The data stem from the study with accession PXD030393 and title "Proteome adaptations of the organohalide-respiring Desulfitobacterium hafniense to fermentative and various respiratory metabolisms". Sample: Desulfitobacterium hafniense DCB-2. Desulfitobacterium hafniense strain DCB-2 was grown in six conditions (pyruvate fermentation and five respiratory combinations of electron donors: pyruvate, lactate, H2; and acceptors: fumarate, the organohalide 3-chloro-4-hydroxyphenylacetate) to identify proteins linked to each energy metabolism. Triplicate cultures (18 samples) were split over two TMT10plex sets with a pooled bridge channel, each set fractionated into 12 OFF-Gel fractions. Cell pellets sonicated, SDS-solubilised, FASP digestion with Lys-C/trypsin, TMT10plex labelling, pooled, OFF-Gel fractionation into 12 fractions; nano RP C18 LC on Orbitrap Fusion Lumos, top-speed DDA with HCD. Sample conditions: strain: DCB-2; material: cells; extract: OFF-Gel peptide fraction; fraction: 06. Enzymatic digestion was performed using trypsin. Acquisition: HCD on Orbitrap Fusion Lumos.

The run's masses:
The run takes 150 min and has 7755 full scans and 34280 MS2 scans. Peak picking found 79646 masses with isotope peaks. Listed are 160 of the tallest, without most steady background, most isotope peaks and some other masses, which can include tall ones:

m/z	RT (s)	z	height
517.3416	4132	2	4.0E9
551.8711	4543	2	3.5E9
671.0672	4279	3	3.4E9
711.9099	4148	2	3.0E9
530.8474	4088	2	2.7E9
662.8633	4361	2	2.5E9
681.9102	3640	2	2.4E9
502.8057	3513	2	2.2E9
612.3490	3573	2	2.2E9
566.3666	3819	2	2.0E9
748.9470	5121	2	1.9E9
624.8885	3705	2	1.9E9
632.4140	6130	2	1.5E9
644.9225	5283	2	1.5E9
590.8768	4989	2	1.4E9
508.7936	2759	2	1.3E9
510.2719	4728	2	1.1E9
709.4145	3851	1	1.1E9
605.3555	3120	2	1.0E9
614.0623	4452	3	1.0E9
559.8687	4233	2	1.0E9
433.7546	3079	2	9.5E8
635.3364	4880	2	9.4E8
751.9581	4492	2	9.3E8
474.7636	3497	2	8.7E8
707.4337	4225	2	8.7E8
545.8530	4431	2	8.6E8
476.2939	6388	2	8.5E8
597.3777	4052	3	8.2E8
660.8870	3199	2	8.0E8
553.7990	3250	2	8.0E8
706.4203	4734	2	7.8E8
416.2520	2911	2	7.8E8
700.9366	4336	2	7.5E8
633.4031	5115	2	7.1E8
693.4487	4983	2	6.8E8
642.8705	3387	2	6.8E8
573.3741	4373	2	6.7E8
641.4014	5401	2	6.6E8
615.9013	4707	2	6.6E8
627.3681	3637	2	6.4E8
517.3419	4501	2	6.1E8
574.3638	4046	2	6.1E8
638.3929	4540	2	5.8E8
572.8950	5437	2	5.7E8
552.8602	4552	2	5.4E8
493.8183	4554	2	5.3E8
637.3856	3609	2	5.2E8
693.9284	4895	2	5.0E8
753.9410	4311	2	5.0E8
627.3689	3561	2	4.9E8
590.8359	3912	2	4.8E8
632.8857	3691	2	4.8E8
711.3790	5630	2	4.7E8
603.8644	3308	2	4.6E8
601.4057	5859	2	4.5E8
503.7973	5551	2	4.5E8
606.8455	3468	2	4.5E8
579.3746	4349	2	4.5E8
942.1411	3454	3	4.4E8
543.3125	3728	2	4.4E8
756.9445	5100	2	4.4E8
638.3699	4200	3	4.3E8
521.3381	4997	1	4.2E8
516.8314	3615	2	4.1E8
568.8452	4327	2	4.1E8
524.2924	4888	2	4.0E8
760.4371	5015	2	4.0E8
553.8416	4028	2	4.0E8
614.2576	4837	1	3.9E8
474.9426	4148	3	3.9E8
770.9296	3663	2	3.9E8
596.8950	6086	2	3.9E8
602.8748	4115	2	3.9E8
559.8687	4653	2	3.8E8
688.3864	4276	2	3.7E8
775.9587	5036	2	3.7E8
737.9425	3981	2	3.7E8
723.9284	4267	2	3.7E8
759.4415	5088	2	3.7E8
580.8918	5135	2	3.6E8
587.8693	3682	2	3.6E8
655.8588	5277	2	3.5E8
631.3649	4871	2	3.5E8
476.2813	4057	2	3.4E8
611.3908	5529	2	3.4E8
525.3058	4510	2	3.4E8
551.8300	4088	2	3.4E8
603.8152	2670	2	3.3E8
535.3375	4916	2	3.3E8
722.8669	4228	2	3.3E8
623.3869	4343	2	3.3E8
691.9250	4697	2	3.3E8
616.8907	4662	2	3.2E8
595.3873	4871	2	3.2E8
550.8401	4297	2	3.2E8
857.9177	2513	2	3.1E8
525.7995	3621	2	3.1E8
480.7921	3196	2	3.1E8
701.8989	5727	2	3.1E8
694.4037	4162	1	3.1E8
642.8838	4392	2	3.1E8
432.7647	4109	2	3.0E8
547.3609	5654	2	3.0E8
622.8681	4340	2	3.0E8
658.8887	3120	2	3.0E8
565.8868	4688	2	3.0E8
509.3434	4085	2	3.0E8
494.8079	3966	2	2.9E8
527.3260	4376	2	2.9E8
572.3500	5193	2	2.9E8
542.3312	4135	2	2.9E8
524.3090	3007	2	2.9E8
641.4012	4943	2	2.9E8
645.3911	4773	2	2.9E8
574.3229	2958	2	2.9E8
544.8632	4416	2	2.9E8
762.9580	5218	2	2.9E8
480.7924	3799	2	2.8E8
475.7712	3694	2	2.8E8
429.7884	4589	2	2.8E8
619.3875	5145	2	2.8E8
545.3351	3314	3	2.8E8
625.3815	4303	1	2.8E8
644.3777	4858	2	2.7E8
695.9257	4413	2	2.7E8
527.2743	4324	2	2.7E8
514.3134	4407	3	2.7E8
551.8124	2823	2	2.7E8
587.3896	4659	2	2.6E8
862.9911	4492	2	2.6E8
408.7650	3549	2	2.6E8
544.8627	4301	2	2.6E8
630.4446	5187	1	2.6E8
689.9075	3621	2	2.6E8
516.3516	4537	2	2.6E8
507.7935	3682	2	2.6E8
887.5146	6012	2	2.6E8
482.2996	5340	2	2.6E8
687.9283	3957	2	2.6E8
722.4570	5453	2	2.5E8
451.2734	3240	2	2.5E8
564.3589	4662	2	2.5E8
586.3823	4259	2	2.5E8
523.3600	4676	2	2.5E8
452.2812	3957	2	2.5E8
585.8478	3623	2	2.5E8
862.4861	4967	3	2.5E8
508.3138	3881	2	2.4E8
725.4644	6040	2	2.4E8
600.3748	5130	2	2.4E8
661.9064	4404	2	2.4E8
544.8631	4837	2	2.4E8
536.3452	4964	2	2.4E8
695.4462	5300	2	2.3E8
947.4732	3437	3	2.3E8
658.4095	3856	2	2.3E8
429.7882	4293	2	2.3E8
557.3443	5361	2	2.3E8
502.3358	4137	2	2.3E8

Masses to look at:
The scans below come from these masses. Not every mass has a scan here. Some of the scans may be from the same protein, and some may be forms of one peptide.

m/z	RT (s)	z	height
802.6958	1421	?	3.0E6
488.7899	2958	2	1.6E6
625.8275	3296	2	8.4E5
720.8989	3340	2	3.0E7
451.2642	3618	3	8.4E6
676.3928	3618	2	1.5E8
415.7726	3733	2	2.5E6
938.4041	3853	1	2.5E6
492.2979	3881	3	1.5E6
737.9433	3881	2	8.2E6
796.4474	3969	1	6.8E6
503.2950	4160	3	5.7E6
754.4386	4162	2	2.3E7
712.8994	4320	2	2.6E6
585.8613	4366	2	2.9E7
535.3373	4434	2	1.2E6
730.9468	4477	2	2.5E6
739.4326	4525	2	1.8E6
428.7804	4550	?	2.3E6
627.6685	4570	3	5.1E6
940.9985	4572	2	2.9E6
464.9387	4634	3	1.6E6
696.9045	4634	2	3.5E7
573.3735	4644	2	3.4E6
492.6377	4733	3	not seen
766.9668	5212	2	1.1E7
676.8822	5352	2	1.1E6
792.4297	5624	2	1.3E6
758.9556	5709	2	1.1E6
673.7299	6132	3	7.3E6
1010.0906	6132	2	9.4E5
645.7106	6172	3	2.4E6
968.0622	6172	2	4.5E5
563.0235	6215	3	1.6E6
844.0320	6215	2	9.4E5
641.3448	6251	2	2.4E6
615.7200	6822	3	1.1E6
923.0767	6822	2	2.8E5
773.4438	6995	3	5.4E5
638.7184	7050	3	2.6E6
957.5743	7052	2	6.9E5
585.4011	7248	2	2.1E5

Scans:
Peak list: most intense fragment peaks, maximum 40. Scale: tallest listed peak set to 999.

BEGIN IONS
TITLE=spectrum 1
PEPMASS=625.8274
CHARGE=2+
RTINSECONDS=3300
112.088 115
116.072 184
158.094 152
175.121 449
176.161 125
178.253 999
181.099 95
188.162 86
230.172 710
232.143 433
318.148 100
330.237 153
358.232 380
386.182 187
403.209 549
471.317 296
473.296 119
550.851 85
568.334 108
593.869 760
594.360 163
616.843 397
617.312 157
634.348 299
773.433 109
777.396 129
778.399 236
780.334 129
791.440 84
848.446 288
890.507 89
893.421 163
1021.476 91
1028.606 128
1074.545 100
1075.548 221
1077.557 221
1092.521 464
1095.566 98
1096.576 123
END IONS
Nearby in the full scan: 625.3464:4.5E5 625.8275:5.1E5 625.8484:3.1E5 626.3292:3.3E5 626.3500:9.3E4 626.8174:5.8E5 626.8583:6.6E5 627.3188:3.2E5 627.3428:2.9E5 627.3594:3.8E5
Proposed sequence: (+229.16)-QIM(+31.99)VDNNR (high)
What each peak is: 112.088 immonium R-NH3, 158.094 y1-NH3, 175.121 y1, 230.172 whole tag, 330.237 a1, 358.232 b1, 386.182 y3-NH3, 403.209 y3, 471.317 b2, 634.348 b3, 780.334 y6, 848.446 b5, 893.421 y7

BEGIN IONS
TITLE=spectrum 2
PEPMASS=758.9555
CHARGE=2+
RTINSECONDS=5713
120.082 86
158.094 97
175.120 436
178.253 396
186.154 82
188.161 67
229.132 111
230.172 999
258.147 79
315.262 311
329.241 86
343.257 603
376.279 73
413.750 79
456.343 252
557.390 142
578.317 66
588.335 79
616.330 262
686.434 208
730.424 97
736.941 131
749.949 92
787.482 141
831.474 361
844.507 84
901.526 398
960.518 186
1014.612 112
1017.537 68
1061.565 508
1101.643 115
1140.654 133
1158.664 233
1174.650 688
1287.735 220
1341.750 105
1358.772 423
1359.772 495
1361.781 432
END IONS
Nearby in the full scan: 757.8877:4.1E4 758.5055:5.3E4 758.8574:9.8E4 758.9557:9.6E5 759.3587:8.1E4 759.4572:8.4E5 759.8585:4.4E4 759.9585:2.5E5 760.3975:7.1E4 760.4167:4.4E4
Proposed sequence: (+229.16)-LLTETGGLSGLAR (very high)
What each peak is: 158.094 y1-NH3, 175.120 y1, 229.132 y2-NH3, 230.172 whole tag, 258.147 int(GLS), 315.262 a1, 343.257 b1, 456.343 b2, 557.390 b3, 686.434 b4, 730.424 y8, 749.949 parent-H2O^2, 787.482 b5, 831.474 y9, 844.507 b6, 901.526 b7, 960.518 y10, 1014.612 b8, 1061.565 y11, 1101.643 b9, 1140.654 b10-H2O, 1158.664 b10, 1174.650 y12

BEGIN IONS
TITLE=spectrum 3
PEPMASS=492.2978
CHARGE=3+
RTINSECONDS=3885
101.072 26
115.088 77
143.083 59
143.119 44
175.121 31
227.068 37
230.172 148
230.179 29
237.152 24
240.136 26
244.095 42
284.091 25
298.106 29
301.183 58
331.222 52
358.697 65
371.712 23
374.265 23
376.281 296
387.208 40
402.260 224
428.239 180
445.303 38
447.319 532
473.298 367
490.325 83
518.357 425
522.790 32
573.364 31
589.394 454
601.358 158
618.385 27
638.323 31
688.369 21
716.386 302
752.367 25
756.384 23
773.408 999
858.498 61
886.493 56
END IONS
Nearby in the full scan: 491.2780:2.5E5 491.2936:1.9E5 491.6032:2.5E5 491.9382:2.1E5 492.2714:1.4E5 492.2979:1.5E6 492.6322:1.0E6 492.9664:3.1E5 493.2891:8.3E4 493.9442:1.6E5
Proposed sequence: (+229.16)-TAAQDGIAAAK(+229.16) (very high)
What each peak is: 101.072 immonium Q, 115.088 int(AA-CO), 143.083 int(AA), 230.172 whole tag, 244.095 int(QD), 331.222 b1, 374.265 a2, 376.281 y1, 402.260 b2, 445.303 a3, 447.319 y2, 473.298 b3, 518.357 y3, 573.364 a4, 589.394 y4, 601.358 b4, 716.386 b5, 756.384 b6-NH3, 773.408 b6, 858.498 a7, 886.493 b7

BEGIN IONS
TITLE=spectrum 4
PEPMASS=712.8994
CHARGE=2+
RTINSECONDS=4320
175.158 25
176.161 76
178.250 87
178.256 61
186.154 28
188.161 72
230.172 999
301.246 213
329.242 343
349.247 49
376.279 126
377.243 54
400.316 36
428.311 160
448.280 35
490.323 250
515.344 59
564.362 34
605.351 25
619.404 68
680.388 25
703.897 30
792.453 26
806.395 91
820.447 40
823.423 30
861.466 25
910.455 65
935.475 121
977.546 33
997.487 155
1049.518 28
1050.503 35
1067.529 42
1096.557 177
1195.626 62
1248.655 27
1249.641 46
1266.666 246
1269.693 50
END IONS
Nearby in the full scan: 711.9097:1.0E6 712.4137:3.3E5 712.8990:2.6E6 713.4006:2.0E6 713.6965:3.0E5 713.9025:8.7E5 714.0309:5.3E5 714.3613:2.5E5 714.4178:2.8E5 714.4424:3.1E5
Proposed sequence: (+229.16)-VVSSW(+31.99)DNK(+229.16) (high)
What each peak is: 230.172 whole tag, 301.246 a1, 329.242 b1, 376.279 y1, 400.316 a2, 428.311 b2, 490.323 y2, 515.344 b3, 605.351 y3, 703.897 parent-H2O^2, 792.453 a5, 806.395 y4-NH3, 820.447 b5, 823.423 y4, 910.455 y5, 935.475 b6, 997.487 y6, 1049.518 b7, 1096.557 y7

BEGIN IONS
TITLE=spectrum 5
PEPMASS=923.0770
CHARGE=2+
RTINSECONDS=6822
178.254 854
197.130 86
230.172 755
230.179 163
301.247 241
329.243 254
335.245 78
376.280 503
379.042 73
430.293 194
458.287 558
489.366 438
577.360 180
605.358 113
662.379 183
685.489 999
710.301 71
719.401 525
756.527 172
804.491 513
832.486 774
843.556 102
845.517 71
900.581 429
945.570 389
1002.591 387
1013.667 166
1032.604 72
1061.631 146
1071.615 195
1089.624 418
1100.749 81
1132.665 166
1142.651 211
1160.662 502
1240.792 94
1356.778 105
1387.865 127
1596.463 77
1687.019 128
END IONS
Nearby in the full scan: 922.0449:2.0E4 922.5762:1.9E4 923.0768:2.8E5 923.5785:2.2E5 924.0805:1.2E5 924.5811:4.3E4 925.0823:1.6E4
Proposed sequence: (+229.16)-VEFGGLLGSAPVIK(+229.16) (very high)
What each peak is: 197.130 int(PV), 230.172 whole tag, 301.247 a1, 329.243 b1, 376.280 y1, 430.293 a2, 458.287 b2, 489.366 y2, 577.360 a3, 605.358 b3, 662.379 b4, 685.489 y4, 719.401 b5, 756.527 y5, 804.491 a6, 832.486 b6, 843.556 y6, 900.581 y7, 945.570 b7, 1002.591 b8, 1013.667 y8, 1061.631 a9, 1071.615 b9-H2O, 1089.624 b9, 1132.665 a10, 1142.651 b10-H2O, 1160.662 b10, 1240.792 y11, 1356.778 b12, 1387.865 y12

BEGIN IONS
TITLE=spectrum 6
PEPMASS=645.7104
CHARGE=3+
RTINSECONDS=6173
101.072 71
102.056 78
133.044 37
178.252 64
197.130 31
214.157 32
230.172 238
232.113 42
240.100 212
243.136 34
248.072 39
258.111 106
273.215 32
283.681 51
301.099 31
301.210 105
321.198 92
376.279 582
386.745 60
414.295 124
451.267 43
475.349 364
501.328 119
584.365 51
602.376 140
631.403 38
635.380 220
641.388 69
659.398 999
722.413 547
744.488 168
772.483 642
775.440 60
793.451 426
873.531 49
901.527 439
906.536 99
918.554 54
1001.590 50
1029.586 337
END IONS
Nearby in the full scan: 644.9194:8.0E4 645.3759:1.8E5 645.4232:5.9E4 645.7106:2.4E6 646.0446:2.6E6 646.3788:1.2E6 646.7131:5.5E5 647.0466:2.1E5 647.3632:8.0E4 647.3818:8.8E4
Proposed sequence: (+229.16)-ALSTGIEQLASC(+57.02)VK(+229.16) (very high)
What each peak is: 101.072 immonium Q, 102.056 immonium E, 133.044 immonium C(cam), 230.172 whole tag, 240.100 int(EQ-H2O), 243.136 int(IE), 248.072 int(SC(+57.02)), 258.111 int(EQ), 273.215 a1, 301.210 b1, 376.279 y1, 414.295 b2, 475.349 y2, 501.328 b3, 584.365 b4-H2O, 602.376 b4, 631.403 a5, 635.380 y3, 641.388 b5-H2O, 659.398 b5, 722.413 y4, 744.488 a6, 772.483 b6, 775.440 y5-H2O, 793.451 y5, 873.531 a7, 901.527 b7, 906.536 y6, 1001.590 a8, 1029.586 b8

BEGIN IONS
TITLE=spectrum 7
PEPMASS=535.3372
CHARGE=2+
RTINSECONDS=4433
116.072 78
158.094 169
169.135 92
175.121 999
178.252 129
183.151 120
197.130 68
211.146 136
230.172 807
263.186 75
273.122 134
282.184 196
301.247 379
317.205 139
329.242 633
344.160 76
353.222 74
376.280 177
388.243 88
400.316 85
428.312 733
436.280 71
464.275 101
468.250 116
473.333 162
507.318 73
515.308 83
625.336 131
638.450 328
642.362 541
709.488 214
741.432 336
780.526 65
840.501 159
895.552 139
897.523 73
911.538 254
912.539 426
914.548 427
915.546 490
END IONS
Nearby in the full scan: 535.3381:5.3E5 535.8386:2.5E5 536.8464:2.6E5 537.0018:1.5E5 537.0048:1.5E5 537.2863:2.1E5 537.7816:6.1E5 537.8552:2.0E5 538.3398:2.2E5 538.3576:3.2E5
Proposed sequence: (+229.16)-VVPLAADR (very high)
What each peak is: 158.094 y1-NH3, 169.135 int(VP-CO), 175.121 y1, 183.151 int(PL-CO), 197.130 int(VP), 211.146 int(PL), 230.172 whole tag, 273.122 y2-NH3, 282.184 int(PLA), 301.247 a1, 329.242 b1, 344.160 y3-NH3, 353.222 int(PLAA), 400.316 a2, 428.312 b2, 468.250 int(PLAAD), 625.336 y6-NH3, 638.450 b4, 642.362 y6, 709.488 b5, 741.432 y7, 780.526 b6, 895.552 b7

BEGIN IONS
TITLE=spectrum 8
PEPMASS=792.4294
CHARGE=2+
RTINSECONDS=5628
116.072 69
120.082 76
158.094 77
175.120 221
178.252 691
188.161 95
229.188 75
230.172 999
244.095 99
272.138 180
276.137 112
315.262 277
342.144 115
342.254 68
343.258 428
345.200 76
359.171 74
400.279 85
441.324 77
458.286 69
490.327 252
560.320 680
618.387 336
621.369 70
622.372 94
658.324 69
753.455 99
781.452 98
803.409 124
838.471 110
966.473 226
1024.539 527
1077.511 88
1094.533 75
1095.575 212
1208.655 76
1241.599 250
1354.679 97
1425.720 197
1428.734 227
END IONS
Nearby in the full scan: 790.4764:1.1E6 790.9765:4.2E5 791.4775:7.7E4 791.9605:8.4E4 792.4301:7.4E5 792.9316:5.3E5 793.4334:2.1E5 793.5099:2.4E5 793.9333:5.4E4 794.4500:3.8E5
Proposed sequence: (+229.16)-LFQYGADALSNR (very high)
What each peak is: 120.082 immonium F, 158.094 y1-NH3, 175.120 y1, 230.172 whole tag, 244.095 int(GAD), 272.138 y2-NH3, 276.137 int(FQ), 315.262 a1, 343.258 b1, 359.171 y3-NH3, 490.327 b2, 560.320 y5, 618.387 b3, 658.324 y6-NH3, 753.455 a4, 781.452 b4, 803.409 y8, 838.471 b5, 966.473 y9, 1024.539 b7, 1077.511 y10-NH3, 1094.533 y10, 1095.575 b8, 1208.655 b9, 1241.599 y11

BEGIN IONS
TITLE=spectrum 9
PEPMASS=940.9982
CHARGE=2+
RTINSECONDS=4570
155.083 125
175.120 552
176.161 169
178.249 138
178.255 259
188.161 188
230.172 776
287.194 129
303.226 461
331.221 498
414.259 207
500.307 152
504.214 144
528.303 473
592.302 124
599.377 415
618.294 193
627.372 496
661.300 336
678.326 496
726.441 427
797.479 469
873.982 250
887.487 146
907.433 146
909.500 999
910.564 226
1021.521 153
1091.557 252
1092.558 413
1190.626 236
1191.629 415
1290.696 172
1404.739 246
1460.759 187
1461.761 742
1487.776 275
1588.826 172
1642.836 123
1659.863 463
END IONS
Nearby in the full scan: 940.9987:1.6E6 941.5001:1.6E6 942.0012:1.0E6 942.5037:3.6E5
Proposed sequence: (+229.16)-TM(+15.99)NVVAIQTPGYGER (very high)
What each peak is: 175.120 y1, 230.172 whole tag, 303.226 a1, 331.221 b1, 414.259 b2-CH4SO, 504.214 int(PGYGE), 528.303 b3-CH4SO, 592.302 b3, 627.372 b4-CH4SO, 661.300 y6-NH3, 678.326 y6, 726.441 b5-CH4SO, 797.479 b6-CH4SO, 907.433 y8, 910.564 b7-CH4SO, 1091.557 y10, 1190.626 y11

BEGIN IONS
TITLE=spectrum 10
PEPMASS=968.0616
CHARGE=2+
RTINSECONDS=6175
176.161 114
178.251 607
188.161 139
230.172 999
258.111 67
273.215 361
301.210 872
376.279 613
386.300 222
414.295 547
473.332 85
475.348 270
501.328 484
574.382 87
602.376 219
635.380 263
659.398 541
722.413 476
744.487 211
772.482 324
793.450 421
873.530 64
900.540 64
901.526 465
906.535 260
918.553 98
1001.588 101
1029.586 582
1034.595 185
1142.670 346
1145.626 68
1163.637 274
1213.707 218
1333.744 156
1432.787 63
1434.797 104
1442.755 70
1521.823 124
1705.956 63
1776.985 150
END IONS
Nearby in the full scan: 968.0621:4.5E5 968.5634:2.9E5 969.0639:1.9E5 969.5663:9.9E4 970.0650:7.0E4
Same neutral mass as scan 6, in a different charge state and at about the same time. Shared peaks include scan 6's b7, b8, y1, y2, y3, y4, y5 and y6.
Proposed sequence: (+229.16)-ALSTGIEQLASC(+57.02)VK(+229.16) (very high)
What each peak is: 230.172 whole tag, 258.111 int(EQ), 273.215 a1, 301.210 b1, 376.279 y1, 386.300 a2, 414.295 b2, 473.332 a3, 475.348 y2, 501.328 b3, 574.382 a4, 602.376 b4, 635.380 y3, 659.398 b5, 722.413 y4, 744.487 a6, 772.482 b6, 793.450 y5, 873.530 a7, 901.526 b7, 906.535 y6, 1001.588 a8, 1029.586 b8, 1034.595 y7, 1142.670 b9, 1145.626 y8-H2O, 1163.637 y8, 1213.707 b10, 1333.744 y10, 1434.797 y11, 1442.755 b12-H2O, 1521.823 y12

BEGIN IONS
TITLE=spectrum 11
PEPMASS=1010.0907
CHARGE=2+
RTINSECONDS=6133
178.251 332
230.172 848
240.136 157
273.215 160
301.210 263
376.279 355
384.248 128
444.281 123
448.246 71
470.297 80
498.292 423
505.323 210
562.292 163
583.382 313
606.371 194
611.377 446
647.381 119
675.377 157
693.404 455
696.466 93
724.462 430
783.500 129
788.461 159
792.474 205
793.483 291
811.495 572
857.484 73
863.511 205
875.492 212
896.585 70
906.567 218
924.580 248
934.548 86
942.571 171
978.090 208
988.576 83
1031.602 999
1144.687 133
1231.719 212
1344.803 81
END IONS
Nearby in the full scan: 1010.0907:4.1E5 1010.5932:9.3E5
Proposed sequence: (+229.16)-AM(+15.99)NLLSLPAAVSTEK(+229.16) (very high)
What each peak is: 230.172 whole tag, 240.136 int(PAA), 273.215 a1, 301.210 b1, 376.279 y1, 384.248 b2-CH4SO, 448.246 b2, 498.292 b3-CH4SO, 505.323 y2, 562.292 b3, 606.371 y3, 611.377 b4-CH4SO, 647.381 a4, 675.377 b4, 693.404 y4, 724.462 b5-CH4SO, 788.461 b5, 792.474 y5, 811.495 b6-CH4SO, 857.484 b6-H2O, 863.511 y6, 875.492 b6, 924.580 b7-CH4SO, 934.548 y7, 978.090 parent-CH4SO^2, 988.576 b7, 1031.602 y8, 1144.687 y9, 1231.719 y10, 1344.803 y11

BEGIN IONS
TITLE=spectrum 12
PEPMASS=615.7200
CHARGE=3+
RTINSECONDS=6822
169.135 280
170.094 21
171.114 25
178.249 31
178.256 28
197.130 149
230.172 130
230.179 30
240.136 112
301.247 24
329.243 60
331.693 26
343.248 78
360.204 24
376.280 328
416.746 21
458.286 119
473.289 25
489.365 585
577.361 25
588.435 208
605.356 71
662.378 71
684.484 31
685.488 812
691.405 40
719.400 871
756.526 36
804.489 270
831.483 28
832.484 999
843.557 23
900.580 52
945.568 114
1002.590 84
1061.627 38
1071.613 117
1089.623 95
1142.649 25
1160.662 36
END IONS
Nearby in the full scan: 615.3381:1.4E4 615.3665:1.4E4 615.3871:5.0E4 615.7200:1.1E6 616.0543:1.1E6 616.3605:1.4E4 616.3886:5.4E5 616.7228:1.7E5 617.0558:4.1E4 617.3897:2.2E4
The same neutral mass as scan 5, in a different charge state and at about the same time. The peaks in common include that scan's b9, b10, y1, y2, y4, y5, y6 and y7.
Proposed sequence: (+229.16)-VEFGGLLGSAPVIK(+229.16) (very high)
What each peak is: 169.135 int(PV-CO), 171.114 int(GL), 197.130 int(PV), 230.172 whole tag, 301.247 a1, 329.243 b1, 343.248 y4^2, 376.280 y1, 458.286 b2, 489.365 y2, 577.361 a3, 588.435 y3, 605.356 b3, 662.378 b4, 685.488 y4, 691.405 a5, 719.400 b5, 756.526 y5, 804.489 a6, 832.484 b6, 843.557 y6, 900.580 y7, 945.568 b7, 1002.590 b8, 1061.627 a9, 1071.613 b9-H2O, 1089.623 b9, 1142.649 b10-H2O, 1160.662 b10

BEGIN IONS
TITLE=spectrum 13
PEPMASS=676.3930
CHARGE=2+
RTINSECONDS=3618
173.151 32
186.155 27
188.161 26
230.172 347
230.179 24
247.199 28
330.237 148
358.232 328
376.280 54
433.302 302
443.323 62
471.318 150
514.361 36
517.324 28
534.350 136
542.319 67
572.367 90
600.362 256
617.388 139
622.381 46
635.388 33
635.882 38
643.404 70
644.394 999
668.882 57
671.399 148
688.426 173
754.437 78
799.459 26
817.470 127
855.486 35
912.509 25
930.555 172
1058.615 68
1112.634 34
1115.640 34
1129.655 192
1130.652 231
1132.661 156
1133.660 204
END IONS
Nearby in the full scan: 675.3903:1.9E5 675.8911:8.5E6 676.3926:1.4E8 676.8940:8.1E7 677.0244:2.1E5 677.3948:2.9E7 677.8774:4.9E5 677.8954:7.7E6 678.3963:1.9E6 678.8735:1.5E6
Proposed sequence: (+229.16)-QLEAM(+15.99)TGK(+229.16) (very high)
What each peak is: 230.172 whole tag, 330.237 a1, 358.232 b1, 376.280 y1, 433.302 y2, 443.323 a2, 471.318 b2, 517.324 y3-NH3, 534.350 y3, 572.367 a3, 600.362 b3, 617.388 y4-CH4SO, 643.404 a4, 644.394 parent-CH4SO^2, 671.399 b4, 688.426 y5-CH4SO, 754.437 b5-CH4SO, 817.470 y6-CH4SO, 855.486 b6-CH4SO, 912.509 b7-CH4SO, 930.555 y7-CH4SO

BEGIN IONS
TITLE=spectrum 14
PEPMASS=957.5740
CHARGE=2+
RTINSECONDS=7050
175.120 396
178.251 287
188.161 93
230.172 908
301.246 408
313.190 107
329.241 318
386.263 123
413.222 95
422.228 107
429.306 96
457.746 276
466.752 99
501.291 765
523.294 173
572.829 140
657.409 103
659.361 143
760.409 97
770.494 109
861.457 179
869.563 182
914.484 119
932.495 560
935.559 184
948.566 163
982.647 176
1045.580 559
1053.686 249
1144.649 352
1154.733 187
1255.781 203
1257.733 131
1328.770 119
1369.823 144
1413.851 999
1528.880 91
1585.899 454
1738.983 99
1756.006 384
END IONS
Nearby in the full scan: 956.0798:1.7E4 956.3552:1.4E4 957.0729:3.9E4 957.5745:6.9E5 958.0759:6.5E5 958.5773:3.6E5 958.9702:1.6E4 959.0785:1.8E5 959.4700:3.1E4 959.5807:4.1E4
Proposed sequence: (+229.16)-VGDGTTTAIVLAQALVR (very high)
What each peak is: 175.120 y1, 230.172 whole tag, 301.246 a1, 313.190 int(LAQ), 329.241 b1, 386.263 b2, 501.291 b3, 657.409 y6, 659.361 b5, 760.409 b6, 770.494 y7, 861.457 b7, 869.563 y8, 914.484 b8-H2O, 932.495 b8, 948.566 parent-H2O^2, 982.647 y9, 1045.580 b9, 1053.686 y10, 1144.649 b10, 1154.733 y11, 1255.781 y12, 1257.733 b11, 1328.770 b12, 1413.851 y14, 1528.880 y15, 1585.899 y16

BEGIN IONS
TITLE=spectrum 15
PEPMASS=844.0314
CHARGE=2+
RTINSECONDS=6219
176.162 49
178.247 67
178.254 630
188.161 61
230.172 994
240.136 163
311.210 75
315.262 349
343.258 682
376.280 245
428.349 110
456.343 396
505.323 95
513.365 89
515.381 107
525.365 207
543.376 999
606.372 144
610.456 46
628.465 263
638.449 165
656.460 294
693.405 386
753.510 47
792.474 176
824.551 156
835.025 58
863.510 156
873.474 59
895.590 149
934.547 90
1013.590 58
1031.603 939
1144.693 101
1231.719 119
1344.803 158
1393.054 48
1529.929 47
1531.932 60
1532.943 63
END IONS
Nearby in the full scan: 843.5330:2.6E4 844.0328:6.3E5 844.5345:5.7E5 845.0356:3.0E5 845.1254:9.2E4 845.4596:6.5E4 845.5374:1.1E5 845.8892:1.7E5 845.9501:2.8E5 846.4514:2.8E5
Against scan 11, the neutral mass is about 332.12 Da lighter. The peaks in common include that scan's y4, y5, y6, y7, y8, y9, y10 and y11. Shifted by that mass: that scan's b4 to 343.258 (b1 here), b5 to 456.343 (b2 here), b6 to 543.376 (b3 here), b7 to 656.460 (b4 here).
Proposed sequence: (+229.16)-LLSLPAAVSTEK(+229.16) (very high)
What each peak is: 230.172 whole tag, 240.136 int(PAA), 315.262 a1, 343.258 b1, 376.280 y1, 428.349 a2, 456.343 b2, 505.323 y2, 515.381 a3, 525.365 b3-H2O, 543.376 b3, 606.372 y3, 628.465 a4, 638.449 b4-H2O, 656.460 b4, 693.405 y4, 753.510 b5, 792.474 y5, 824.551 b6, 835.025 parent-H2O^2, 863.510 y6, 895.590 b7, 934.547 y7, 1013.590 y8-H2O, 1031.603 y8, 1144.693 y9, 1231.719 y10, 1344.803 y11

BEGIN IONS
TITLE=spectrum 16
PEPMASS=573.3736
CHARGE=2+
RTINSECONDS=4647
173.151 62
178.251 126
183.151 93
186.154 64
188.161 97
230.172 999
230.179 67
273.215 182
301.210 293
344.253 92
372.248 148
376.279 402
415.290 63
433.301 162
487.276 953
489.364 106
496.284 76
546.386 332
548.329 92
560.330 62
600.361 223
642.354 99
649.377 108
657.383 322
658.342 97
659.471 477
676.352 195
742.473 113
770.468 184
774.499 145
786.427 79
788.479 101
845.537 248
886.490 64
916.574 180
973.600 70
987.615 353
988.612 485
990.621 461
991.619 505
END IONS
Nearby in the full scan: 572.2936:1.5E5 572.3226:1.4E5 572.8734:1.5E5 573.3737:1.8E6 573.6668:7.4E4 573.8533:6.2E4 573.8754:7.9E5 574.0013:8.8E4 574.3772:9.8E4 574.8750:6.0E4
Proposed sequence: (+229.16)-AADLGLK(+229.16) (very high)
What each peak is: 230.172 whole tag, 273.215 a1, 301.210 b1, 344.253 a2, 372.248 b2, 376.279 y1, 487.276 b3, 489.364 y2, 546.386 y3, 600.361 b4, 657.383 b5, 659.471 y4, 742.473 a6, 770.468 b6, 774.499 y5, 845.537 y6

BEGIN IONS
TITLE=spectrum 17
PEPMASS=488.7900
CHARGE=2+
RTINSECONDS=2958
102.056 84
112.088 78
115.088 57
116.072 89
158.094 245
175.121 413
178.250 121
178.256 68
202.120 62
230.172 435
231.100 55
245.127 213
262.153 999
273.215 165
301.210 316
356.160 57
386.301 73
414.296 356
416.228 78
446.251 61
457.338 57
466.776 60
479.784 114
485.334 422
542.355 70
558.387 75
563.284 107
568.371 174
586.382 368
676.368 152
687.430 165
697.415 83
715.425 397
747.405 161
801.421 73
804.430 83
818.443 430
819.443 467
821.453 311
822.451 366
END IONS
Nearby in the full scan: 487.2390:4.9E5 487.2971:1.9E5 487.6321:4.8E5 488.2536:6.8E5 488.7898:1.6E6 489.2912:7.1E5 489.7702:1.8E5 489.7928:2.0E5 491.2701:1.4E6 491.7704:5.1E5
Proposed sequence: (+229.16)-ALATESR (very high)
What each peak is: 102.056 immonium E, 112.088 immonium R-NH3, 158.094 y1-NH3, 175.121 y1, 230.172 whole tag, 231.100 int(TE), 245.127 y2-NH3, 262.153 y2, 273.215 a1, 301.210 b1, 386.301 a2, 414.296 b2, 457.338 a3, 479.784 parent-H2O^2, 485.334 b3, 558.387 a4, 563.284 y5, 568.371 b4-H2O, 586.382 b4, 676.368 y6, 687.430 a5, 697.415 b5-H2O, 715.425 b5

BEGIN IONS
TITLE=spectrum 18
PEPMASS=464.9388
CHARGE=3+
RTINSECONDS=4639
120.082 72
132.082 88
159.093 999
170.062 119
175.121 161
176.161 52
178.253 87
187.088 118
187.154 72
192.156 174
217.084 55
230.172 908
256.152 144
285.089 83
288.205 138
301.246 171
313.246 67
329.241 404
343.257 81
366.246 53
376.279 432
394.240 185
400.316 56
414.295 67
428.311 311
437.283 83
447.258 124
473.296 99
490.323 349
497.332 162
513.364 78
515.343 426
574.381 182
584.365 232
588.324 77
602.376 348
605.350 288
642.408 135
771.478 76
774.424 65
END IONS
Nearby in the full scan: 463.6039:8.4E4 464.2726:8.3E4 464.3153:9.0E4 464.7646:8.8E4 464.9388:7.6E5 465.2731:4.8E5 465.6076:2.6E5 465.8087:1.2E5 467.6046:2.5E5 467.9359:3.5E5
Compared with scan 4, this peptide measures about 31.99 Da lighter. Shared peaks include scan 4's b1, b2, b3, y1, y2 and y3.
Proposed sequence: (+229.16)-VVSSWDNK(+229.16) (very high)
What each peak is: 159.093 immonium W, 230.172 whole tag, 301.246 a1, 329.241 b1, 376.279 y1, 400.316 a2, 428.311 b2, 473.296 y2-NH3, 490.323 y2, 497.332 b3-H2O, 515.343 b3, 574.381 a4, 584.365 b4-H2O, 588.324 y3-NH3, 602.376 b4, 605.350 y3

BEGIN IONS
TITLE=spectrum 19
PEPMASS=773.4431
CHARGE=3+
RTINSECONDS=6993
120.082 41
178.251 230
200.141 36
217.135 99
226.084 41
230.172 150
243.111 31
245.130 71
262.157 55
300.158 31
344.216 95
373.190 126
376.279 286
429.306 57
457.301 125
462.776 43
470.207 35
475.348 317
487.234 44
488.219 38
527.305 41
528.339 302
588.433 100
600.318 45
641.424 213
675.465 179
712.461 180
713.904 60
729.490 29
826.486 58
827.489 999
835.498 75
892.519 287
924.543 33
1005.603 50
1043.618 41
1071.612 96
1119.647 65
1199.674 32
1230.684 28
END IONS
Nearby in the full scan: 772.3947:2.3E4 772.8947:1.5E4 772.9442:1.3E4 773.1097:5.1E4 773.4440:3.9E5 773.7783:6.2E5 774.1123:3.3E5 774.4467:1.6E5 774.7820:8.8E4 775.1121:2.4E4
Proposed sequence: (+229.16)-NIALADPFQNLGC(+57.02)SIVK(+229.16) (very high)
What each peak is: 120.082 immonium F, 217.135 int(PF-CO), 230.172 whole tag, 243.111 int(QN), 245.130 int(PF), 300.158 int(LAD), 344.216 b1, 373.190 int(PFQ), 376.279 y1, 429.306 a2, 457.301 b2, 475.348 y2, 487.234 int(PFQN), 488.219 int(DPFQ), 528.339 b3, 588.433 y3, 600.318 int(PFQNL), 641.424 b4, 675.465 y4, 712.461 b5, 827.489 b6, 835.498 y5, 892.519 y6, 924.543 b7, 1005.603 y7, 1043.618 a8, 1071.612 b8, 1119.647 y8, 1199.674 b9, 1230.684 y9-NH3

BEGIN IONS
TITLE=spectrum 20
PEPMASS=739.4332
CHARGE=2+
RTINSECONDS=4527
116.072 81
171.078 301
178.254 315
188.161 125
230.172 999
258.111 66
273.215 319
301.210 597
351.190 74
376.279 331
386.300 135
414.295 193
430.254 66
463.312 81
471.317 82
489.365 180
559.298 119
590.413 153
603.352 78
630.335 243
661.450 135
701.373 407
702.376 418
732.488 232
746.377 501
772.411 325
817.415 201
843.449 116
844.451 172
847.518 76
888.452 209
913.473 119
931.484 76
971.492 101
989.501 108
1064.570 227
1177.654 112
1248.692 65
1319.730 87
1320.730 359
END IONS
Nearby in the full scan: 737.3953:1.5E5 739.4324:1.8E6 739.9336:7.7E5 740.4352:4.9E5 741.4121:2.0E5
Proposed sequence: (+229.16)-AIGC(+57.02)DAATLK(+229.16) (very high)
What each peak is: 230.172 whole tag, 258.111 int(DAA), 273.215 a1, 301.210 b1, 376.279 y1, 386.300 a2, 414.295 b2, 471.317 b3, 489.365 y2, 590.413 y3, 661.450 y4, 732.488 y5, 746.377 b5, 817.415 b6, 847.518 y6, 888.452 b7, 971.492 b8-H2O, 989.501 b8, 1064.570 y8, 1177.654 y9

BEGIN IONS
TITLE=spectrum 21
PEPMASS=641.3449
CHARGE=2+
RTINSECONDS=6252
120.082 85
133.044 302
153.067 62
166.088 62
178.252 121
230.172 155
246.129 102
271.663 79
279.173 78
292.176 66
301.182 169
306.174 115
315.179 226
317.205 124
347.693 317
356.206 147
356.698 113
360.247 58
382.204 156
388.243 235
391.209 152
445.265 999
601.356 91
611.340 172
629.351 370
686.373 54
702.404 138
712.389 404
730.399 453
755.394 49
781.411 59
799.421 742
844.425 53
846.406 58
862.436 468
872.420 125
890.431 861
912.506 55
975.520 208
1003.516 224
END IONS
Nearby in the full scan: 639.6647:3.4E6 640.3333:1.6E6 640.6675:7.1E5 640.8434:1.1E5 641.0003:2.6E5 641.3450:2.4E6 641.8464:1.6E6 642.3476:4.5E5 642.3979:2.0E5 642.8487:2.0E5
Proposed sequence: (+229.16)-SAGPSTC(+57.02)LIF (very high)
What each peak is: 120.082 immonium F, 133.044 immonium C(cam), 166.088 y1, 230.172 whole tag, 279.173 y2, 317.205 b1, 360.247 a2, 388.243 b2, 445.265 b3, 601.356 a5, 611.340 b5-H2O, 629.351 b5, 702.404 a6, 712.389 b6-H2O, 730.399 b6, 862.436 a7, 872.420 b7-H2O, 890.431 b7, 975.520 a8, 1003.516 b8

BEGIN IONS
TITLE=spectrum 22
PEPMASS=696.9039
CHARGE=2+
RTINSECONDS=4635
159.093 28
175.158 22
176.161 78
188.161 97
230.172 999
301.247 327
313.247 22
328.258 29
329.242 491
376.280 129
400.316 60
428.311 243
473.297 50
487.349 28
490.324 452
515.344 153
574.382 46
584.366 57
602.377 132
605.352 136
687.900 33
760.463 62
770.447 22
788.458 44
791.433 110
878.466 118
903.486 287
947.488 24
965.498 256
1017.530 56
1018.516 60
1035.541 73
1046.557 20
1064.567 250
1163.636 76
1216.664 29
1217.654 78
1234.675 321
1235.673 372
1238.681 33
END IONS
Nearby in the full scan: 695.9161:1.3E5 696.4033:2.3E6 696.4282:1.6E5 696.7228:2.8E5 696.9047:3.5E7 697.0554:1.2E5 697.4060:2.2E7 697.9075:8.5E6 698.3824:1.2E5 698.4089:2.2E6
The same neutral mass as scan 18, at another charge and at about the same time. The peaks in common include scan 18's b1, b2, b3, b4, y1, y2 and y3.
Proposed sequence: (+229.16)-VVSSWDNK(+229.16) (very high)
What each peak is: 159.093 immonium W, 230.172 whole tag, 301.247 a1, 329.242 b1, 376.280 y1, 400.316 a2, 428.311 b2, 473.297 y2-NH3, 487.349 a3, 490.324 y2, 515.344 b3, 574.382 a4, 584.366 b4-H2O, 602.377 b4, 605.352 y3, 687.900 parent-H2O^2, 760.463 a5, 770.447 b5-H2O, 788.458 b5, 791.433 y4, 878.466 y5, 903.486 b6, 947.488 y6-H2O, 965.498 y6, 1017.530 b7, 1046.557 y7-H2O, 1064.567 y7

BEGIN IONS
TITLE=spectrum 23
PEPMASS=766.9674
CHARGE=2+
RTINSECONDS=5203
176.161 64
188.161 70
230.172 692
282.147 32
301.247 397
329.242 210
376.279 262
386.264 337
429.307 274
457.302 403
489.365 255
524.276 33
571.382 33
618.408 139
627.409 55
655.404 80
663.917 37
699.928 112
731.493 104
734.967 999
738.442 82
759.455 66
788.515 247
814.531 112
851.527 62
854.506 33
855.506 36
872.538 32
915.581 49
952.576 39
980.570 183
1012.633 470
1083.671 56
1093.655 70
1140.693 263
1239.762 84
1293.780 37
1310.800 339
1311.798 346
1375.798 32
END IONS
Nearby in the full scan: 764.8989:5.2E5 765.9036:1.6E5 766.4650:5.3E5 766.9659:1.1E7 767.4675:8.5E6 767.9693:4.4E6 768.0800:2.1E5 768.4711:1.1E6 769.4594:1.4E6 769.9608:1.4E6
Proposed sequence: (+229.16)-VGAPTM(+15.99)LELK(+229.16) (very high)
What each peak is: 230.172 whole tag, 301.247 a1, 329.242 b1, 376.279 y1, 386.264 b2, 429.307 a3, 457.302 b3, 489.365 y2, 618.408 y3, 627.409 a5, 655.404 b5, 731.493 y4, 734.967 parent-CH4SO^2, 738.442 b6-CH4SO, 814.531 y5-CH4SO, 851.527 b7-CH4SO, 915.581 y6-CH4SO, 980.570 b8-CH4SO, 1012.633 y7-CH4SO, 1083.671 y8-CH4SO, 1093.655 b9-CH4SO, 1140.693 y9-CH4SO

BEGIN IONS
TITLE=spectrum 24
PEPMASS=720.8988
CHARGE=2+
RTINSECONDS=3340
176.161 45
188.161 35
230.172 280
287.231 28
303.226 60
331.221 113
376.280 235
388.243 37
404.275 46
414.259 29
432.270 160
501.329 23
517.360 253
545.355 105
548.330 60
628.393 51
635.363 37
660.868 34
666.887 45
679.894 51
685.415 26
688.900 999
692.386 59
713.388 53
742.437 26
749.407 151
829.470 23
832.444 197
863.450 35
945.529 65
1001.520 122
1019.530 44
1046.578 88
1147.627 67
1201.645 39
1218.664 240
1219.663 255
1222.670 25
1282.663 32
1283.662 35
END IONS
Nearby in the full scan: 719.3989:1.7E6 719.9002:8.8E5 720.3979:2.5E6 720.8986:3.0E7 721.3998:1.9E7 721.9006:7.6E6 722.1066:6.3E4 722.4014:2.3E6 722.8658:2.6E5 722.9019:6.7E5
Proposed sequence: (+229.16)-TTIM(+15.99)GGSGDK(+229.16) (very high)
What each peak is: 230.172 whole tag, 303.226 a1, 331.221 b1, 376.280 y1, 404.275 a2, 414.259 b2-H2O, 432.270 b2, 517.360 a3, 545.355 b3, 548.330 y3, 628.393 b4-CH4SO, 635.363 y4, 685.415 b5-CH4SO, 688.900 parent-CH4SO^2, 692.386 b4, 742.437 b6-CH4SO, 749.407 b5, 829.470 b7-CH4SO, 832.444 y7-CH4SO, 945.529 y8-CH4SO, 1001.520 b9-CH4SO, 1046.578 y9-CH4SO

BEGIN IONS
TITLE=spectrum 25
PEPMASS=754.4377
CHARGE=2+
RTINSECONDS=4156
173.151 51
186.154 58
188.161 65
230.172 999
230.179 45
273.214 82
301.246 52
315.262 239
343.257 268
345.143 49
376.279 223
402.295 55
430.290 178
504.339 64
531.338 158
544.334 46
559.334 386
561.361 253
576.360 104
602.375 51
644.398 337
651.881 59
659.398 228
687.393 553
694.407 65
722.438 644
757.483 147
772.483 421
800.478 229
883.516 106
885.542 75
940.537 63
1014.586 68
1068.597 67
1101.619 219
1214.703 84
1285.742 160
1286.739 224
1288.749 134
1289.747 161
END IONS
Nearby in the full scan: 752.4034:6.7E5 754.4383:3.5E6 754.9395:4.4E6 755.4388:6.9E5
Proposed sequence: (+229.16)-LSEQIM(+15.99)GQK(+229.16) (very high)
What each peak is: 230.172 whole tag, 315.262 a1, 343.257 b1, 345.143 int(SEQ), 376.279 y1, 402.295 a2, 430.290 b2, 504.339 y2, 531.338 a3, 544.334 y3-NH3, 559.334 b3, 561.361 y3, 644.398 y4-CH4SO, 659.398 a4, 687.393 b4, 722.438 parent-CH4SO^2, 757.483 y5-CH4SO, 772.483 a5, 800.478 b5, 883.516 b6-CH4SO, 885.542 y6-CH4SO, 940.537 b7-CH4SO, 1014.586 y7-CH4SO, 1068.597 b8-CH4SO, 1101.619 y8-CH4SO

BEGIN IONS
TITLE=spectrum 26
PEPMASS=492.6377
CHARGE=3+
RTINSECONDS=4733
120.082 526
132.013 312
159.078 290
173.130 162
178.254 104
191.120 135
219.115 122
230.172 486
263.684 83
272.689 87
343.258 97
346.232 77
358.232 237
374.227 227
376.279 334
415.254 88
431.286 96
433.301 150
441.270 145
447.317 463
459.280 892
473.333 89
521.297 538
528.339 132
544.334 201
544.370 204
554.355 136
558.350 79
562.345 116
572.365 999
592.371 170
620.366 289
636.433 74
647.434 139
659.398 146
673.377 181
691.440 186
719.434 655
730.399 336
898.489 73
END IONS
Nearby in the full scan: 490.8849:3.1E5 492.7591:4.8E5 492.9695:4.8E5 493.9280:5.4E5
Proposed sequence: (+229.16)-ITNDGVSIAK(+229.16) (very high)
What each peak is: 230.172 whole tag, 343.258 b1, 376.279 y1, 447.317 y2, 558.350 b3, 647.434 y4, 673.377 b4, 730.399 b5, 898.489 b7-H2O

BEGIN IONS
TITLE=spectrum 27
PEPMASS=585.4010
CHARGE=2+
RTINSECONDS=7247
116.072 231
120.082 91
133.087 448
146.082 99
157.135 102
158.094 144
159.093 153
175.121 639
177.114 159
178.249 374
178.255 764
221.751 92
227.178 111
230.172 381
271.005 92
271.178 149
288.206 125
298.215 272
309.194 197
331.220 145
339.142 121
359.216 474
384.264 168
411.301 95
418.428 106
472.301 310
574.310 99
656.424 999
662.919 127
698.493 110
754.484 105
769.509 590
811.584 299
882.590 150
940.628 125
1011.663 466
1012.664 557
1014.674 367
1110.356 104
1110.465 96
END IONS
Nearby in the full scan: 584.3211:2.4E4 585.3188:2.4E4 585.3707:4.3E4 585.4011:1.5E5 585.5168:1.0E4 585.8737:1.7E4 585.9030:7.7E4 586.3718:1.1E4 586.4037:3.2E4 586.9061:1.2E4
Proposed sequence: (+229.16)-EILAILLR (very high)
What each peak is: 158.094 y1-NH3, 175.121 y1, 227.178 int(IL), 230.172 whole tag, 271.178 y2-NH3, 288.206 y2, 298.215 int(ILA), 331.220 a1, 359.216 b1, 384.264 y3-NH3, 411.301 int(ILAI), 472.301 b2, 656.424 b4, 698.493 y6, 769.509 b5, 811.584 y7, 882.590 b6

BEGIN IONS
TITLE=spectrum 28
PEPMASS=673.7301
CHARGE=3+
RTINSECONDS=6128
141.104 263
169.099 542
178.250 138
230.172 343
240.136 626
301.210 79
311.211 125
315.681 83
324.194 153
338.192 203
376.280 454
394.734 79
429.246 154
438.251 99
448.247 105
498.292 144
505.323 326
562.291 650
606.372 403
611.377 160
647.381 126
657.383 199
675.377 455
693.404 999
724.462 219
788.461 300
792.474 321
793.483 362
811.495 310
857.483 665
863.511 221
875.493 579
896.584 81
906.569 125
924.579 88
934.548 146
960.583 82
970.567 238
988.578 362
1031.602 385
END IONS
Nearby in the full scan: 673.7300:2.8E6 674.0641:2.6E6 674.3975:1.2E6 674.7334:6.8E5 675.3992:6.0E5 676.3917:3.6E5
Same neutral mass as scan 11, in a different charge state and at about the same time. Shared peaks include that scan's y1, y2, y3, y4, y5, y6, y7 and y8.
Proposed sequence: (+229.16)-AM(+15.99)NLLSLPAAVSTEK(+229.16) (very high)
What each peak is: 141.104 int(PA-CO), 169.099 int(PA), 230.172 whole tag, 240.136 int(PAA), 301.210 b1, 376.280 y1, 448.247 b2, 498.292 b3-CH4SO, 505.323 y2, 562.291 b3, 606.372 y3, 611.377 b4-CH4SO, 647.381 a4, 675.377 b4, 693.404 y4, 724.462 b5-CH4SO, 788.461 b5, 792.474 y5, 811.495 b6-CH4SO, 857.483 b6-H2O, 863.511 y6, 875.493 b6, 924.579 b7-CH4SO, 934.548 y7, 960.583 a7, 970.567 b7-H2O, 988.578 b7, 1031.602 y8

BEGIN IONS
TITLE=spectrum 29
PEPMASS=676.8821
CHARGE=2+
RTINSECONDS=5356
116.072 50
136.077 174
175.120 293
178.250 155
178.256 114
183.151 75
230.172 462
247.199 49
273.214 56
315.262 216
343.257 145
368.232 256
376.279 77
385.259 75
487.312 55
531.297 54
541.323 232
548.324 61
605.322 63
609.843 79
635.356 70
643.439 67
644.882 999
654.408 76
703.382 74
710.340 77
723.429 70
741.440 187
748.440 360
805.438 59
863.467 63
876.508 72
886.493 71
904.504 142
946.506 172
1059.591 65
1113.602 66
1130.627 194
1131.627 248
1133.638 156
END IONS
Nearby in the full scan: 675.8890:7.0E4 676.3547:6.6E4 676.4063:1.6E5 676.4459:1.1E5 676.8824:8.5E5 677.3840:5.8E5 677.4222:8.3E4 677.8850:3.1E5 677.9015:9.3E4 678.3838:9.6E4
Proposed sequence: (+229.16)-LM(+15.99)DISYPLR (very high)
What each peak is: 136.077 immonium Y, 175.120 y1, 230.172 whole tag, 315.262 a1, 343.257 b1, 368.232 y3-NH3, 385.259 y3, 531.297 y4-NH3, 541.323 b3-CH4SO, 548.324 y4, 605.322 b3, 635.356 y5, 644.882 parent-CH4SO^2, 654.408 b4-CH4SO, 741.440 b5-CH4SO, 748.440 y6, 805.438 b5, 863.467 y7, 904.504 b6-CH4SO, 946.506 y8-CH4SO

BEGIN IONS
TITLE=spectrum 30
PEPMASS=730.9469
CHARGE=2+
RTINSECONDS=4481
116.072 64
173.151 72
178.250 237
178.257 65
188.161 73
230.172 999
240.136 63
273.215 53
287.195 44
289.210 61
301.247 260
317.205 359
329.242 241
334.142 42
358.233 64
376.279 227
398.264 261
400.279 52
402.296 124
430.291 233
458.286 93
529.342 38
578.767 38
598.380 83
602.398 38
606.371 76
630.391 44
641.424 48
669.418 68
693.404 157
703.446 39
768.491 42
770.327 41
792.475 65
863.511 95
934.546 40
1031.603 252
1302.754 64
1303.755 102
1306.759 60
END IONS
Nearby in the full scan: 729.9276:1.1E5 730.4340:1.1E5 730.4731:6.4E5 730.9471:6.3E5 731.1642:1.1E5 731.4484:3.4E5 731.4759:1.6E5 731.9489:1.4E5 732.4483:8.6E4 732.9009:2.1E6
Compared with scan 15, this peptide measures about 226.17 Da lighter. Recurring here: that scan's y1, y3, y4, y5, y6, y7 and y8. Moved by the same mass: scan 15's b3 to 317.205 (b1 here), b4 to 430.291 (b2 here), b6 to 598.380 (b4 here), b7 to 669.418 (b5 here).
Proposed sequence: (+229.16)-SLPAAVSTEK(+229.16) (very high)
What each peak is: 230.172 whole tag, 240.136 int(PAA), 289.210 a1, 317.205 b1, 376.279 y1, 402.296 a2, 430.291 b2, 598.380 b4, 606.371 y3, 641.424 a5, 669.418 b5, 693.404 y4, 768.491 b6, 792.475 y5, 863.511 y6, 934.546 y7, 1031.603 y8

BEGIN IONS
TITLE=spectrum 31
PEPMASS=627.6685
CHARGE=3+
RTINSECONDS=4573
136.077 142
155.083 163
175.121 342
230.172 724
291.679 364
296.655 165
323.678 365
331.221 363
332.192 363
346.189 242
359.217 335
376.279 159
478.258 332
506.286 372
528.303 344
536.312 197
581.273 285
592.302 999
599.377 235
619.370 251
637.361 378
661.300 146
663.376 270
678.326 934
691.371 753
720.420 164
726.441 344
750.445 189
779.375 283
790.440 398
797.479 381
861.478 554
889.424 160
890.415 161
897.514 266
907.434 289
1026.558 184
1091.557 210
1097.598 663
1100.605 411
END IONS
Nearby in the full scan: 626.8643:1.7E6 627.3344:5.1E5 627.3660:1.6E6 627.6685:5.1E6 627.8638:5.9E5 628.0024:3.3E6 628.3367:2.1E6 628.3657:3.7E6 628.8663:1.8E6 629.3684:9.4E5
Same neutral mass as scan 9, at another charge and at about the same time. Shared peaks include that scan's b1, b3, y1, y6, y8 and y10.
Proposed sequence: (+229.16)-TM(+15.99)NVVAIQTPGYGER (very high)
What each peak is: 136.077 immonium Y, 155.083 int(PG), 175.121 y1, 230.172 whole tag, 331.221 b1, 478.258 b2, 528.303 b3-CH4SO, 581.273 y5, 592.302 b3, 661.300 y6-NH3, 663.376 a4, 678.326 y6, 691.371 b4, 726.441 b5-CH4SO, 779.375 y7, 790.440 b5, 797.479 b6-CH4SO, 861.478 b6, 889.424 y8-H2O, 890.415 y8-NH3, 907.434 y8, 1091.557 y10

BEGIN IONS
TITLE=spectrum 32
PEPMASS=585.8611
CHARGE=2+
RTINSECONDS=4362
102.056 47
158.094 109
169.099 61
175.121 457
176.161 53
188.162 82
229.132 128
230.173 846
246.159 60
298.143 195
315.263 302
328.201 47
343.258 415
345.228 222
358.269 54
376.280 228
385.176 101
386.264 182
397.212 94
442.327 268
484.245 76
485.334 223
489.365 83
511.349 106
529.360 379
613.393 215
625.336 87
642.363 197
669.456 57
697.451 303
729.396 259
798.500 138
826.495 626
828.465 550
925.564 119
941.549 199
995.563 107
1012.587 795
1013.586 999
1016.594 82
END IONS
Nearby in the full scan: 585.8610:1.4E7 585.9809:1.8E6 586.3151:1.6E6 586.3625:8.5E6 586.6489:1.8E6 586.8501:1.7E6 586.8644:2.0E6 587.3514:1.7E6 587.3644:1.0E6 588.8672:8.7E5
Proposed sequence: (+229.16)-IVSPAEVAR (very high)
What each peak is: 102.056 immonium E, 158.094 y1-NH3, 169.099 int(PA), 175.121 y1, 229.132 y2-NH3, 230.173 whole tag, 246.159 y2, 298.143 int(PAE), 315.263 a1, 328.201 y3-NH3, 343.258 b1, 345.228 y3, 385.176 int(SPAE), 397.212 int(PAEV), 442.327 b2, 511.349 b3-H2O, 529.360 b3, 625.336 y6-NH3, 642.363 y6, 669.456 a5, 697.451 b5, 729.396 y7, 798.500 a6, 826.495 b6, 828.465 y8, 925.564 b7

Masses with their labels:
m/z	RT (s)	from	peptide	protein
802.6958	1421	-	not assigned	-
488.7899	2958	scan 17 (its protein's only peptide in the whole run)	(+229.16)-ALATESR	ABC transporter related (B8FYU9) (rests on one peptide)
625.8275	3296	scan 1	(+229.16)-QIM(+31.99)VDNNR	60 kDa chaperonin (B8FW18)
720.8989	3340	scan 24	(+229.16)-TTIM(+15.99)GGSGDK(+229.16)	60 kDa chaperonin (B8FW18)
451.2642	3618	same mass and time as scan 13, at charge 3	(+229.16)-QLEAM(+15.99)TGK(+229.16)	rpsC
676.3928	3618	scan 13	(+229.16)-QLEAM(+15.99)TGK(+229.16)	rpsC
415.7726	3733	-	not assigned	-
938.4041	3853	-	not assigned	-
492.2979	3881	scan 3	(+229.16)-TAAQDGIAAAK(+229.16)	UPF0210 protein Dhaf_1127 (B8FZW3)
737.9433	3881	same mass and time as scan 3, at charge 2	(+229.16)-TAAQDGIAAAK(+229.16)	UPF0210 protein Dhaf_1127 (B8FZW3)
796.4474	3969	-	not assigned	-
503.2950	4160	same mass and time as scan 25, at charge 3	(+229.16)-LSEQIM(+15.99)GQK(+229.16)	Prokaryotic membrane lipoprotein lipid attachment site profile (B8FVQ8)
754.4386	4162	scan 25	(+229.16)-LSEQIM(+15.99)GQK(+229.16)	Prokaryotic membrane lipoprotein lipid attachment site profile (B8FVQ8)
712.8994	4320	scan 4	(+229.16)-VVSSW(+31.99)DNK(+229.16)	60 kDa chaperonin (B8FW18)
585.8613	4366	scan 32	(+229.16)-IVSPAEVAR	60 kDa chaperonin (B8FW18)
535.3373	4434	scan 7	(+229.16)-VVPLAADR	Serine-type D-Ala-D-Ala carboxypeptidase (B8FWF9)
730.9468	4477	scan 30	(+229.16)-SLPAAVSTEK(+229.16)	PurM-like N-terminal domain-containing protein (B8FSB8)
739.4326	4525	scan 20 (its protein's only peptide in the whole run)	(+229.16)-AIGC(+57.02)DAATLK(+229.16)	Urocanate reductase (B8FPP0) (rests on one peptide)
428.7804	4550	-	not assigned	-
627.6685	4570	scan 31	(+229.16)-TM(+15.99)NVVAIQTPGYGER	60 kDa chaperonin (B8FW18)
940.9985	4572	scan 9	(+229.16)-TM(+15.99)NVVAIQTPGYGER	60 kDa chaperonin (B8FW18)
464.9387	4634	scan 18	(+229.16)-VVSSWDNK(+229.16)	60 kDa chaperonin (B8FW18)
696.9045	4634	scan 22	(+229.16)-VVSSWDNK(+229.16)	60 kDa chaperonin (B8FW18)
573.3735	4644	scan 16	(+229.16)-AADLGLK(+229.16)	Serine-type D-Ala-D-Ala carboxypeptidase (B8FWF9)
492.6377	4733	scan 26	(+229.16)-ITNDGVSIAK(+229.16)	60 kDa chaperonin (B8FW18)
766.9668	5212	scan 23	(+229.16)-VGAPTM(+15.99)LELK(+229.16)	60 kDa chaperonin (B8FW18)
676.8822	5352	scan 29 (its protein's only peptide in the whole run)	(+229.16)-LM(+15.99)DISYPLR	Peptidase M24 (B8FXF9) (rests on one peptide)
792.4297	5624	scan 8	(+229.16)-LFQYGADALSNR	Dhaf_4352
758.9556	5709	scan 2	(+229.16)-LLTETGGLSGLAR	Dhaf_4352
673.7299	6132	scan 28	(+229.16)-AM(+15.99)NLLSLPAAVSTEK(+229.16)	PurM-like N-terminal domain-containing protein (B8FSB8)
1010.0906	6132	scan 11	(+229.16)-AM(+15.99)NLLSLPAAVSTEK(+229.16)	PurM-like N-terminal domain-containing protein (B8FSB8)
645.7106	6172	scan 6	(+229.16)-ALSTGIEQLASC(+57.02)VK(+229.16)	60 kDa chaperonin (B8FW18)
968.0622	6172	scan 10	(+229.16)-ALSTGIEQLASC(+57.02)VK(+229.16)	60 kDa chaperonin (B8FW18)
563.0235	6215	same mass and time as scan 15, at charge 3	(+229.16)-LLSLPAAVSTEK(+229.16)	PurM-like N-terminal domain-containing protein (B8FSB8)
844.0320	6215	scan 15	(+229.16)-LLSLPAAVSTEK(+229.16)	PurM-like N-terminal domain-containing protein (B8FSB8)
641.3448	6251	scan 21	(+229.16)-SAGPSTC(+57.02)LIF	PurM-like N-terminal domain-containing protein (B8FSB8)
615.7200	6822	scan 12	(+229.16)-VEFGGLLGSAPVIK(+229.16)	UPF0210 protein Dhaf_1127 (B8FZW3)
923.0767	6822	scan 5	(+229.16)-VEFGGLLGSAPVIK(+229.16)	UPF0210 protein Dhaf_1127 (B8FZW3)
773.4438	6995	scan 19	(+229.16)-NIALADPFQNLGC(+57.02)SIVK(+229.16)	60 kDa chaperonin (B8FW18)
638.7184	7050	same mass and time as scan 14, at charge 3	(+229.16)-VGDGTTTAIVLAQALVR	60 kDa chaperonin (B8FW18)
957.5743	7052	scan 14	(+229.16)-VGDGTTTAIVLAQALVR	60 kDa chaperonin (B8FW18)
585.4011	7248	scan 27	(+229.16)-EILAILLR	Dhaf_4352

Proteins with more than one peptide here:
- Scans 1, 4, 6, 9, 10, 14, 18, 19, 22, 23, 24, 26, 31 and 32: 10 peptides of 60 kDa chaperonin (Dhaf_0740, B8FW18). These scans cover residues 14-27, 48-74, 84-100, 137-145, 202-209, 268-282, 320-337 and 379-388 of its 523 residues.
- Scans 2, 8 and 27: 3 peptides of UPF0758 protein Dhaf_4352 (Dhaf_4352, B8FVF5). These scans cover residues 19-38 and 53-65 of its 227 residues.
- Scans 3, 5 and 12: 2 peptides of UPF0210 protein Dhaf_1127 (Dhaf_1127, B8FZW3). These scans cover residues 179-189 and 417-430 of its 455 residues.
- Scans 7 and 16: 2 peptides of Serine-type D-Ala-D-Ala carboxypeptidase (Dhaf_2745, B8FWF9). These scans cover residues 149-155 and 355-362 of its 423 residues.
- Scans 11, 15, 21, 28 and 30: 4 peptides of PurM-like N-terminal domain-containing protein (Dhaf_3890, B8FSB8). These scans cover residues 91-105 and 212-221 of its 257 residues.